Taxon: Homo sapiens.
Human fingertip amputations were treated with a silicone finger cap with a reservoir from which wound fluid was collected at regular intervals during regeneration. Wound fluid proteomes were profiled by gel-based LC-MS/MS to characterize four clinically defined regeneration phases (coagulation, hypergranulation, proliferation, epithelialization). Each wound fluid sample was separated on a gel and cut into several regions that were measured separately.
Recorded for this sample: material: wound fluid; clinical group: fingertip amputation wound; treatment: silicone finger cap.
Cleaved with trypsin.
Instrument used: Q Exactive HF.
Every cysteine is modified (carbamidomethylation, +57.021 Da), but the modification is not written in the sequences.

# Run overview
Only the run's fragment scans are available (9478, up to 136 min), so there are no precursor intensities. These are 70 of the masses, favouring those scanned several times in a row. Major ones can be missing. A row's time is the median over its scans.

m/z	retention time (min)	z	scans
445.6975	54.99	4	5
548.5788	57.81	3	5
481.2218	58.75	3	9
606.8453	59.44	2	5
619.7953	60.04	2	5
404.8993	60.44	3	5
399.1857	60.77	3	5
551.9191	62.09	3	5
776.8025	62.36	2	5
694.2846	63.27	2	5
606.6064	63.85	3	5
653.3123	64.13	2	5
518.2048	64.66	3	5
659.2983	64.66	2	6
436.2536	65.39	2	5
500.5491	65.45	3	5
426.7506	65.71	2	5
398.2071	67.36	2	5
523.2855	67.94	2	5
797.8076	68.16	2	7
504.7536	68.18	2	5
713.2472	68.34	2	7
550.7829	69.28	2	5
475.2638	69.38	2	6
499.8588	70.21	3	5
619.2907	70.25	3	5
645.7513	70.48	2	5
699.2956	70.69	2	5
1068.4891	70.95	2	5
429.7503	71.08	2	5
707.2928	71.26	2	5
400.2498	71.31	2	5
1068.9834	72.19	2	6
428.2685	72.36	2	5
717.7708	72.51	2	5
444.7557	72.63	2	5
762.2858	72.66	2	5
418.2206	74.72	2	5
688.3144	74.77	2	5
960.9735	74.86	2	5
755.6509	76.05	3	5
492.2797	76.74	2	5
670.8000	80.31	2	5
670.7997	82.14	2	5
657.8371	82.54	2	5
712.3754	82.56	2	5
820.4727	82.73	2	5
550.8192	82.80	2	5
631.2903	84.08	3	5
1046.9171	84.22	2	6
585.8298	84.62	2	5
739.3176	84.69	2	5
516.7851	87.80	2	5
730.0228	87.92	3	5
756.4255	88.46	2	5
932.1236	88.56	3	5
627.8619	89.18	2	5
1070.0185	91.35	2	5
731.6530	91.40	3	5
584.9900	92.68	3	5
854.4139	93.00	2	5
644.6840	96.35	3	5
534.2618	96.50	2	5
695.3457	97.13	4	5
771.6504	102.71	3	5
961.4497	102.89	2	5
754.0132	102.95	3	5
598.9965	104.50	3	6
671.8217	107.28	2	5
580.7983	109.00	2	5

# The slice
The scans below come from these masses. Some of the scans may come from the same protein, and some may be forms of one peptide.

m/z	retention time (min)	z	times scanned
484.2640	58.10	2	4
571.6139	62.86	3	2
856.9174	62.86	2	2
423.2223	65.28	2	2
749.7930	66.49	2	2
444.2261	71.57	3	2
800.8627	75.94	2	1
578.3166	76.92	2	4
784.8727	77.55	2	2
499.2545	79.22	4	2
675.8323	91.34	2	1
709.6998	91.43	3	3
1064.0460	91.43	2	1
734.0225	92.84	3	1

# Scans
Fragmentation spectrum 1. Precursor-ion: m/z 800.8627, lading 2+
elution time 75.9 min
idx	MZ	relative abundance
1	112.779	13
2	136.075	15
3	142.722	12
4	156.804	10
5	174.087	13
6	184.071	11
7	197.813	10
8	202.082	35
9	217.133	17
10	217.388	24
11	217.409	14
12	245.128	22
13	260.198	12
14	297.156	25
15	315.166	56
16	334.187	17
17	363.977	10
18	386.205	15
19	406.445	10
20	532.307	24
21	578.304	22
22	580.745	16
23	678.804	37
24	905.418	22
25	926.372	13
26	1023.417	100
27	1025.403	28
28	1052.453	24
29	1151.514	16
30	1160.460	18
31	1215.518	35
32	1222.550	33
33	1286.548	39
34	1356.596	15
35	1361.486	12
Candidate sequences:
1. NSIAYM[+15.9949]DEETGNLK - 99%
Annotation: 136.075 [Imm-Y]; 174.087 [a2]; 184.071 [b2-H2O]; 202.082 [b2]; 260.198 [y2]; 297.156 [b3-H2O]; 315.166 [b3]; 386.205 [b4]; 532.307 [y5]; 905.418 [y8]; 1052.453 [y9]; 1151.514 [y10-CH4SO]; 1215.518 [y10]; 1222.550 [y11-CH4SO]; 1286.548 [y11]

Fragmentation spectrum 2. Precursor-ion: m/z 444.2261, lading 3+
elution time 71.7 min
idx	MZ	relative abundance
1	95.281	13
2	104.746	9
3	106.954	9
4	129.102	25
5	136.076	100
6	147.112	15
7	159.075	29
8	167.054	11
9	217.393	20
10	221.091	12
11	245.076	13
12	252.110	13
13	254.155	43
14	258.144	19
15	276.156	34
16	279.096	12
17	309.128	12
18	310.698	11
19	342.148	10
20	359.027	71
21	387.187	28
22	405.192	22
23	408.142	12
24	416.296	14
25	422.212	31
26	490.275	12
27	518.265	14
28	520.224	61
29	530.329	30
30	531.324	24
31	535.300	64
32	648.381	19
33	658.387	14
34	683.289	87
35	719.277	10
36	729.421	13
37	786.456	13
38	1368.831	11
Candidate sequences:
1. INHGILYDEEK - 99%
Annotation: 129.102 [y1-H2O]; 136.076 [Imm-Y]; 147.112 [y1]; 245.076 [int. DE]; 252.110 [int. NH]; 258.144 [y2-H2O]; 276.156 [y2]; 279.096 [int. YD]; 309.128 [int. NHG]; 342.148 [y5++]; 387.187 [y3-H2O]; 405.192 [y3]; 408.142 [int. YDE]; 422.212 [b4]; 518.265 [b5-NH3]; 520.224 [y4]; 535.300 [b5]; 648.381 [b6]; 683.289 [y5]

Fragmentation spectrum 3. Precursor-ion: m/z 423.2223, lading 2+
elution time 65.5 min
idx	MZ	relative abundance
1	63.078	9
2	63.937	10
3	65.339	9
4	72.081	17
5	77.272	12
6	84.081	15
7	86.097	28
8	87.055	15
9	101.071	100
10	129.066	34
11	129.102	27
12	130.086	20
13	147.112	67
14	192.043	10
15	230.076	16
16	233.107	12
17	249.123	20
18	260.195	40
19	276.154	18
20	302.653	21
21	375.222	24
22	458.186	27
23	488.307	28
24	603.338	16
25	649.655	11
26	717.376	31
Candidate sequences:
1. GANDLDIK - 99%
Annotation: 84.081 [Imm-K-NH3]; 86.097 [Imm-L/I]; 87.055 [Imm-N]; 101.071 [a2]; 129.066 [b2]; 129.102 [y1-H2O]; 130.086 [y1-NH3]; 147.112 [y1]; 230.076 [int. ND]; 260.195 [y2]; 375.222 [y3]; 458.186 [int. NDLD]; 488.307 [y4]; 603.338 [y5]; 717.376 [y6]

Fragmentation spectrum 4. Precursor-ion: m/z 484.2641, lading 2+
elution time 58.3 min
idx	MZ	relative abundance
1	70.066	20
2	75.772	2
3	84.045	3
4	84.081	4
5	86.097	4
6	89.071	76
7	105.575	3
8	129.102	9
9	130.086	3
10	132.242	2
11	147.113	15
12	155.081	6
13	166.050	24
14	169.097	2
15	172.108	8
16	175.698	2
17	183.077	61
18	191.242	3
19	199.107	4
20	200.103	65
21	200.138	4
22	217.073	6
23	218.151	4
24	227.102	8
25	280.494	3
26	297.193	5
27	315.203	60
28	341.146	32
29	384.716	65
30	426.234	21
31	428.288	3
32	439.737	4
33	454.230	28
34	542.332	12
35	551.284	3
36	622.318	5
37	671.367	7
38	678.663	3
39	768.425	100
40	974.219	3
Candidate sequences:
1. AQPENIPAK - 99%
Annotation: 70.066 [Imm-P]; 84.045 [Imm-E-H2O]; 84.081 [Imm-K-NH3]; 86.097 [Imm-L/I]; 129.102 [y1-H2O]; 130.086 [y1-NH3]; 147.113 [y1]; 169.097 [int. PA]; 172.108 [a2]; 183.077 [b2-NH3]; 199.107 [int. PE-CO]; 200.103 [b2]; 200.138 [y2-H2O]; 218.151 [y2]; 227.102 [int. PE]; 297.193 [y3-H2O]; 315.203 [y3]; 341.146 [int. PEN]; 384.716 [y7++]; 428.288 [y4]; 439.737 [y8-H2O++]; 454.230 [int. PENI]; 542.332 [y5]; 551.284 [int. PENIP]; 622.318 [int. PENIPA]; 671.367 [y6]; 768.425 [y7]

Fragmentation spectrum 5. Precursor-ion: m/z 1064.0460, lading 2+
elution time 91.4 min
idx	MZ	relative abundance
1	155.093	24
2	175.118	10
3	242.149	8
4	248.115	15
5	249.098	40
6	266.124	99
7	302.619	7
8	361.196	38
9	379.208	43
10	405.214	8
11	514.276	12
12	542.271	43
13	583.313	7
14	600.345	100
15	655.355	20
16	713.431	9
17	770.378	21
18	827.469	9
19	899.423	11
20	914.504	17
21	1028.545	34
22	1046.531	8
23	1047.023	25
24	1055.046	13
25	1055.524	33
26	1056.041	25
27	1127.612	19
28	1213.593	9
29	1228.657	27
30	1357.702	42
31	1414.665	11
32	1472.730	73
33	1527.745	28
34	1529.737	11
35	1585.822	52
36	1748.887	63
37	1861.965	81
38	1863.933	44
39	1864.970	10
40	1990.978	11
Candidate sequences:
1. HQLYIDETVNSNIPTNLR - 99%
Annotation: 175.118 [y1]; 242.149 [int. QL]; 248.115 [b2-H2O]; 249.098 [b2-NH3]; 266.124 [b2]; 361.196 [b3-H2O]; 379.208 [b3]; 405.214 [int. QLY]; 514.276 [a4]; 542.271 [b4]; 583.313 [y5-NH3]; 600.345 [y5]; 655.355 [b5]; 713.431 [y6]; 770.378 [b6]; 827.469 [y7]; 899.423 [b7]; 914.504 [y8]; 1028.545 [y9]; 1055.046 [prec-H2O++]; 1055.524 [prec-NH3++]; 1127.612 [y10]; 1213.593 [b10]; 1228.657 [y11]; 1357.702 [y12]; 1414.665 [b12]; 1472.730 [y13]; 1527.745 [b13]; 1585.822 [y14]; 1748.887 [y15]; 1861.965 [y16]

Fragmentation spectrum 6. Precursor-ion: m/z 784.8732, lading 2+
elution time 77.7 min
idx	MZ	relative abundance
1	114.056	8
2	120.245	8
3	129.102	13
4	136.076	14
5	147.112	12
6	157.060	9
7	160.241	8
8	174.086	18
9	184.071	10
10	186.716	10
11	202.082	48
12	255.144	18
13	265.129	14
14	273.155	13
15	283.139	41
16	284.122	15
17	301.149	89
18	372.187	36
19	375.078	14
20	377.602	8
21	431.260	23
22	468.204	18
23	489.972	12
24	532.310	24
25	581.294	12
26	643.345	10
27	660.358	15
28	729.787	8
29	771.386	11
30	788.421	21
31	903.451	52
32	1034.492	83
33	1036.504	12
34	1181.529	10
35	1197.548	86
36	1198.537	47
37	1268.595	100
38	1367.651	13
Candidate sequences:
1. NSVAYMDQQTGNLK - 99%
Annotation: 129.102 [y1-H2O]; 136.076 [Imm-Y]; 147.112 [y1]; 174.086 [a2]; 184.071 [b2-H2O]; 202.082 [b2]; 273.155 [a3]; 283.139 [b3-H2O]; 284.122 [b3-NH3]; 301.149 [b3]; 372.187 [b4]; 431.260 [y4]; 532.310 [y5]; 643.345 [y6-NH3]; 660.358 [y6]; 771.386 [y7-NH3]; 788.421 [y7]; 903.451 [y8]; 1034.492 [y9]; 1197.548 [y10]; 1268.595 [y11]; 1367.651 [y12]

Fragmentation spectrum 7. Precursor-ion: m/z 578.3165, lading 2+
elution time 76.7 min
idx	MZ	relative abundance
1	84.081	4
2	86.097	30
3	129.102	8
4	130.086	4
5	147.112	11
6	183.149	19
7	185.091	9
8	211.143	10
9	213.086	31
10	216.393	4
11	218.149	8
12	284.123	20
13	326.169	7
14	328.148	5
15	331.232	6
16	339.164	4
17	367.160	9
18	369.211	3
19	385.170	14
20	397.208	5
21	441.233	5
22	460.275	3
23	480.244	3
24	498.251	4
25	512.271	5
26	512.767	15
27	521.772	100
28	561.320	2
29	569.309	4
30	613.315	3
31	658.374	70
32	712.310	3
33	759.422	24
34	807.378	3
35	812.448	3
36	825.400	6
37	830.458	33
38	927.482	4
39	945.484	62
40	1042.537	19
Candidate sequences:
1. LPDATPTELAK - 99%
Annotation: 84.081 [Imm-K-NH3]; 86.097 [Imm-L/I]; 129.102 [y1-H2O]; 130.086 [y1-NH3]; 147.112 [y1]; 183.149 [a2]; 185.091 [int. PD-CO]; 211.143 [b2]; 213.086 [int. PD]; 218.149 [y2]; 284.123 [int. PDA]; 326.169 [b3]; 328.148 [int. PTE]; 331.232 [y3]; 369.211 [a4]; 385.170 [int. PDAT]; 397.208 [b4]; 441.233 [int. PTEL]; 460.275 [y4]; 480.244 [b5-H2O]; 498.251 [b5]; 512.271 [int. PTELA]; 512.767 [y10-H2O++]; 521.772 [y10++]; 561.320 [y5]; 569.309 [prec-H2O++]; 658.374 [y6]; 759.422 [y7]; 807.378 [b8-H2O]; 812.448 [y8-H2O]; 825.400 [b8]; 830.458 [y8]; 927.482 [y9-H2O]; 945.484 [y9]; 1042.537 [y10]

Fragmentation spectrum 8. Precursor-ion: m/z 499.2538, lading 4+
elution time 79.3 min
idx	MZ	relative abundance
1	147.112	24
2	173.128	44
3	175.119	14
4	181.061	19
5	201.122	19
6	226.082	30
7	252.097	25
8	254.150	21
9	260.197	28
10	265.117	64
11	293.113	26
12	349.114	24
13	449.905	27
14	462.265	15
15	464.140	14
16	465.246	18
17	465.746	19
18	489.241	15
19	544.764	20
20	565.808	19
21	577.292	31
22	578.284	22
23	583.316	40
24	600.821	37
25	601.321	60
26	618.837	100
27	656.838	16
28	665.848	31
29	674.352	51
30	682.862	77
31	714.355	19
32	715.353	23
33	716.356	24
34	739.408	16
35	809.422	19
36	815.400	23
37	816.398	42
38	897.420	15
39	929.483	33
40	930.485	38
Candidate sequences:
1. ENADSLQASLRPHADELK - 90%
Annotation: 147.112 [y1]; 226.082 [b2-H2O]; 260.197 [y2]; 583.316 [y10++]; 618.837 [y11++]; 674.352 [y12-NH3++]; 682.862 [y12++]; 739.408 [y13++]; 809.422 [y7]
Probable co-eluting peptide: YEASILTHDSSIR, 3+, precursor 497.92. Ions: 175.119 [y1]; 293.113 [b2]; 462.265 [y4]; 577.292 [y5]; 714.355 [y6]; 815.400 [y7]

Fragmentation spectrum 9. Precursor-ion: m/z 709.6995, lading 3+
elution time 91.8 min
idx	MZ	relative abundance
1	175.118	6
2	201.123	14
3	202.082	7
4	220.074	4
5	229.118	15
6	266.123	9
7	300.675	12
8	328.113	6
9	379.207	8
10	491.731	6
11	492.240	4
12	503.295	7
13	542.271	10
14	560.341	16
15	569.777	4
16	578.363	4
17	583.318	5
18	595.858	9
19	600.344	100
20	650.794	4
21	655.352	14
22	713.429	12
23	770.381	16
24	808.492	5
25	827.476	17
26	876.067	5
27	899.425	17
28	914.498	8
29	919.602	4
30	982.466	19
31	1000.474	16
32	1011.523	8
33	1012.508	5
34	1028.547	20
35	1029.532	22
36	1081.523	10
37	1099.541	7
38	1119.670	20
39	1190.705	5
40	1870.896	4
The same neutral mass as scan 5, in a different charge state and at about the same time. Recurring here: that scan's b6, b7, y1, y5, y6, y7, y8 and y9.
Candidate sequences:
1. HQLYIDETVNSNIPTNLR - 99%
Annotation: 175.118 [y1]; 201.123 [int. TV]; 202.082 [int. NS]; 229.118 [int. ID]; 266.123 [b2]; 300.675 [y5++]; 379.207 [b3]; 491.731 [b8-H2O++]; 503.295 [y4]; 542.271 [b4]; 583.318 [y5-NH3]; 600.344 [y5]; 655.352 [b5]; 713.429 [y6]; 770.381 [b6]; 827.476 [y7]; 899.425 [b7]; 914.498 [y8]; 982.466 [b8-H2O]; 1000.474 [b8]; 1011.523 [y9-NH3]; 1028.547 [y9]; 1081.523 [b9-H2O]; 1099.541 [b9]

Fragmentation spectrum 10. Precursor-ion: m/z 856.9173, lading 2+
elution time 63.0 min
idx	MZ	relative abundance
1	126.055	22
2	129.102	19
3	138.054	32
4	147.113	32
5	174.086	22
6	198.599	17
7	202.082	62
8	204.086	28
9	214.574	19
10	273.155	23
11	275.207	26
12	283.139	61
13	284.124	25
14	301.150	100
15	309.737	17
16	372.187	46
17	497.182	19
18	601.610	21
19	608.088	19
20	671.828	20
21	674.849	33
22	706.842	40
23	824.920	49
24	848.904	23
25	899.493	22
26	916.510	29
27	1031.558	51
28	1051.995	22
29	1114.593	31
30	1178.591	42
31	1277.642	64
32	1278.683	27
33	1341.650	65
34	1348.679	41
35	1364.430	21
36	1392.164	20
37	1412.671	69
Against scan 6, this peptide measures about 144.09 Da heavier. The peaks in common include that scan's b2, b3, b4 and y1. Moved by the same mass: scan 6's y9 to 1178.591 (y10 here), y10 to 1341.650 (y11 here), y11 to 1412.671 (y12 here).
Candidate sequences:
1. NSVAYM[+15.9949]DQQTGNLKK - 99%
Annotation: 129.102 [y1-H2O]; 147.113 [y1]; 174.086 [a2]; 202.082 [b2]; 273.155 [a3]; 275.207 [y2]; 283.139 [b3-H2O]; 284.124 [b3-NH3]; 301.150 [b3]; 372.187 [b4]; 674.849 [y12-CH4SO++]; 706.842 [y12++]; 824.920 [prec-CH4SO++]; 899.493 [y8-NH3]; 916.510 [y8]; 1031.558 [y9]; 1178.591 [y10]; 1277.642 [y11-CH4SO]; 1341.650 [y11]; 1348.679 [y12-CH4SO]; 1412.671 [y12]

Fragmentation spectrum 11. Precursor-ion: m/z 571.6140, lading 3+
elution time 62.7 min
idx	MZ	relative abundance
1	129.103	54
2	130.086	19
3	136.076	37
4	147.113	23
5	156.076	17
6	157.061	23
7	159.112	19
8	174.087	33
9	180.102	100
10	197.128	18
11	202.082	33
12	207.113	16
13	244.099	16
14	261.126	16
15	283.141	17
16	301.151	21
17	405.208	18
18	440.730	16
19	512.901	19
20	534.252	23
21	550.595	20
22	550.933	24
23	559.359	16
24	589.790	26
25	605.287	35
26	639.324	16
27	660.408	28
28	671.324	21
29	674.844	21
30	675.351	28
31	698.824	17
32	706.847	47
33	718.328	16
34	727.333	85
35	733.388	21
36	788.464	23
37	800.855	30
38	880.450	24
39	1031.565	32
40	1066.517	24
Same neutral mass as scan 10, at another charge and at about the same time. Shared peaks include scan 10's b2, b3, y1, y9 and y12++.
Candidate sequences:
1. NSVAYM[+15.9949]DQQTGNLKK - 99%
Annotation: 129.103 [y1-H2O]; 130.086 [y1-NH3]; 136.076 [Imm-Y]; 147.113 [y1]; 174.087 [a2]; 202.082 [b2]; 283.141 [b3-H2O]; 301.151 [b3]; 559.359 [y5]; 589.790 [y10++]; 639.324 [y11-CH4SO++]; 660.408 [y6]; 671.324 [y11++]; 674.844 [y12-CH4SO++]; 675.351 [y12-CH4SO++ iso1]; 706.847 [y12++]; 788.464 [y7]; 1031.565 [y9]

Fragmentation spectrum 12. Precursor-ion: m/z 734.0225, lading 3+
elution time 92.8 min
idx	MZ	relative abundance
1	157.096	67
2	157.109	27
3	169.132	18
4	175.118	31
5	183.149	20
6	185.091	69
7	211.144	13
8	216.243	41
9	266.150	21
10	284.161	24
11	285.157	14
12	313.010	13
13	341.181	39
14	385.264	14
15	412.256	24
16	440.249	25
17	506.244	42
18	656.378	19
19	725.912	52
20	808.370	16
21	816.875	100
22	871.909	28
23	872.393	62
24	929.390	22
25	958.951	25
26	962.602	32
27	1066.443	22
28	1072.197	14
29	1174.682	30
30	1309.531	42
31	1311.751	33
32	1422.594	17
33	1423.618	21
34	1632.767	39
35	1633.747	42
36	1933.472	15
Candidate sequences:
1. SPVGVQPILNEHTFCAGMS[+27.9949]K - 25%
2. SPVGVQPILNEHT[+27.9949]FCAGMSK - 15%
3. none of these - 60%
Annotation, assuming the first: 157.096 [a2]; 183.149 [int. PI-CO]; 185.091 [b2]; 211.144 [int. PI]; 266.150 [b3-H2O]; 284.161 [b3]; 285.157 [int. GVQ]; 341.181 [b4]; 412.256 [a5]; 440.249 [b5]; 808.370 [y14-NH3++]; 816.875 [y14++]; 871.909 [y15-H2O++]; 872.393 [y15-NH3++]; 929.390 [y8]; 958.951 [y17++]; 1066.443 [y9]; 1309.531 [y11]; 1422.594 [y12]; 1632.767 [y14]

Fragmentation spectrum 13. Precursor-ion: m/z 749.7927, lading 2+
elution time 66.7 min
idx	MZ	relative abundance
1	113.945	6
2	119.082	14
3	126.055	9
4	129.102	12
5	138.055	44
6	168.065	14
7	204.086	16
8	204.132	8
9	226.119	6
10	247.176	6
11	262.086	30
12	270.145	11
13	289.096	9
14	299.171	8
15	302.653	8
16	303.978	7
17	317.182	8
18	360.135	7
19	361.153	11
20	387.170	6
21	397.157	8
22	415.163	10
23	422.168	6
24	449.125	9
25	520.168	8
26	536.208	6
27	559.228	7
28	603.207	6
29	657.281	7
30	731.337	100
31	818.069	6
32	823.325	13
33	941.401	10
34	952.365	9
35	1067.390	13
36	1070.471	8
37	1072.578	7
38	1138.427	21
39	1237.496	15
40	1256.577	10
Candidate sequences:
1. TCVADESAENCDK - 99%
Annotation: 129.102 [y1-H2O]; 262.086 [b2]; 360.135 [y6-NH3++]; 361.153 [b3]; 422.168 [y3]; 536.208 [y4]; 823.325 [y7]; 952.365 [y8]; 1067.390 [y9]; 1138.427 [y10]; 1237.496 [y11]

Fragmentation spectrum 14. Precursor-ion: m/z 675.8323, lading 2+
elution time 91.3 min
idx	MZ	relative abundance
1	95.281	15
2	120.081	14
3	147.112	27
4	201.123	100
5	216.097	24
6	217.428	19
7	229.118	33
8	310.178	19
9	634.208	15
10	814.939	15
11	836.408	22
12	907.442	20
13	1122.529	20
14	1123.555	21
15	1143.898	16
Candidate sequences:
1. DISQAYYTVYK - 99%
Annotation: 147.112 [y1]; 201.123 [a2]; 216.097 [int. SQ]; 229.118 [b2]; 310.178 [y2]; 836.408 [y6]; 907.442 [y7]; 1122.529 [y9]

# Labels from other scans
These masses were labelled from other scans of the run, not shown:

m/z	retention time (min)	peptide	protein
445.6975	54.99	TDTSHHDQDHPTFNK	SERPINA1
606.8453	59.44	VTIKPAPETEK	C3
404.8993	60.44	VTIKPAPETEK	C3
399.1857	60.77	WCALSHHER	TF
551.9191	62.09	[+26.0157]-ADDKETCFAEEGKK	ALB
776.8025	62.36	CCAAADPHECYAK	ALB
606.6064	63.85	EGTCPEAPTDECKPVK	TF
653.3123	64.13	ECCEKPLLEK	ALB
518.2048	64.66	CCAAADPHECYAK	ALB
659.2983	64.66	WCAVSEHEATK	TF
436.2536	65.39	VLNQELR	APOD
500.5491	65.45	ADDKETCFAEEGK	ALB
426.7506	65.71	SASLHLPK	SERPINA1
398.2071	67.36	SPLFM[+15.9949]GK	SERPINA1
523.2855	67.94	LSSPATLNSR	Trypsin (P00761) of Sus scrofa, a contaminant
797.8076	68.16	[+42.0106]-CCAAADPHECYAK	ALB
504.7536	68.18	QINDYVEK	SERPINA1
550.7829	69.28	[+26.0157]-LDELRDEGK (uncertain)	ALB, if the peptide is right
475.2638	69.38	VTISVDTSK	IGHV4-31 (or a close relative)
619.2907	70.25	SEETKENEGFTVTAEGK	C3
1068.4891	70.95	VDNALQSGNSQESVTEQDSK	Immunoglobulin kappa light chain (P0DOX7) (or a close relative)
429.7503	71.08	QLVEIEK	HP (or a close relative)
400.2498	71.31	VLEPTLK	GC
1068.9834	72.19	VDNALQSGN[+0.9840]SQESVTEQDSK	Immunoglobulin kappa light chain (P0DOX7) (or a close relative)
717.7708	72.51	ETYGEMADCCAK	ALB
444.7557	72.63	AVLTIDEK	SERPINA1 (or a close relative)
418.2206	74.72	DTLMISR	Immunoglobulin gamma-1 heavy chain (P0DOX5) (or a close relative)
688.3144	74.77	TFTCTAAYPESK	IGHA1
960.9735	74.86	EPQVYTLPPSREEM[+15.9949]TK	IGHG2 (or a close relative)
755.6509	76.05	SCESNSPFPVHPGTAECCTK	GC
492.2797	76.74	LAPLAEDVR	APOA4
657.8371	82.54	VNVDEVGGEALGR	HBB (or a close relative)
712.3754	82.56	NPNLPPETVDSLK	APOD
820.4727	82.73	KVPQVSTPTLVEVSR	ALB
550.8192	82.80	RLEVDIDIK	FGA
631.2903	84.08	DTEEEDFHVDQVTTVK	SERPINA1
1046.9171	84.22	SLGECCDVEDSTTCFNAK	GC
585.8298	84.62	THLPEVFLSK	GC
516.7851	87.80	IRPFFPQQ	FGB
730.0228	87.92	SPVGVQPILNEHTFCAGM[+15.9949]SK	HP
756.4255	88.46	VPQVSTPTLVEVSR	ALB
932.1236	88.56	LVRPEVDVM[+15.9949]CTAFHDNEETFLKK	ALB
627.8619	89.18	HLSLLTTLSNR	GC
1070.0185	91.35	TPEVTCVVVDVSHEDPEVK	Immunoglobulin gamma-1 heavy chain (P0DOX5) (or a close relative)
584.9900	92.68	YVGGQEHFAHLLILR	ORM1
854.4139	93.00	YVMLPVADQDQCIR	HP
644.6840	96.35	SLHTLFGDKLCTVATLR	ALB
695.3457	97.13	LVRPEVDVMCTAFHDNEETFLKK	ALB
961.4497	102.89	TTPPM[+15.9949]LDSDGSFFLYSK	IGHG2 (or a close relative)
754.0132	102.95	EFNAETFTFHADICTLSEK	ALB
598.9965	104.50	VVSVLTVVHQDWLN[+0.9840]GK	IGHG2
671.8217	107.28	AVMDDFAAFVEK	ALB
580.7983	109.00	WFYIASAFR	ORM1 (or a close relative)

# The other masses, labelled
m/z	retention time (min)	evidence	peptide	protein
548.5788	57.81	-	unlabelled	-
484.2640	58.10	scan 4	AQPENIPAK	COL1A2
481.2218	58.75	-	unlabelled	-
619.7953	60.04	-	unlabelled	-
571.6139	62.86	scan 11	NSVAYM[+15.9949]DQQTGNLKK	COL1A1
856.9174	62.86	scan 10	NSVAYM[+15.9949]DQQTGNLKK	COL1A1
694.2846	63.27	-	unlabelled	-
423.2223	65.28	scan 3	GANDLDIK	COL5A2
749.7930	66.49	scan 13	TCVADESAENCDK	ALB
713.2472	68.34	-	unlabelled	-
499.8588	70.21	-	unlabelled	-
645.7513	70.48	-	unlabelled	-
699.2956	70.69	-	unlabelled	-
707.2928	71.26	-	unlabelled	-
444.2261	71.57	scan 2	INHGILYDEEK	CFHR1 (or a close relative)
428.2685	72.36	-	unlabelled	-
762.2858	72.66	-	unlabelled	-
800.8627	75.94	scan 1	NSIAYM[+15.9949]DEETGNLK	COL1A2
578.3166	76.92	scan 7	LPDATPTELAK	GC
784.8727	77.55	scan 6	NSVAYMDQQTGNLK	COL1A1
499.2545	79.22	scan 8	ENADSLQASLRPHADELK	APOA4
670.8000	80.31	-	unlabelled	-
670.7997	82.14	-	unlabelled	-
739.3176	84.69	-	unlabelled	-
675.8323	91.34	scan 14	DISQAYYTVYK	ANXA3
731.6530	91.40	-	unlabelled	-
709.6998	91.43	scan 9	HQLYIDETVNSNIPTNLR	FGB
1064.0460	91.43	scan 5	HQLYIDETVNSNIPTNLR	FGB
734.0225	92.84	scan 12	SPVGVQPILNEHTFCAGMS[+27.9949]K (only a guess)	HP, if the peptide is right
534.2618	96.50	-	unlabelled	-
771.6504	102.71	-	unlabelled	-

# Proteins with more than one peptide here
- Scans 1 and 4: 2 peptides of Collagen alpha-2(I) chain (COL1A2, P08123). These scans cover residues 1206-1214 and 1274-1287 of its 1366 residues.
- Scans 6, 10 and 11: 2 peptides of Collagen alpha-1(I) chain (COL1A1, P02452). These scans cover residues 1372-1386 of its 1464 residues.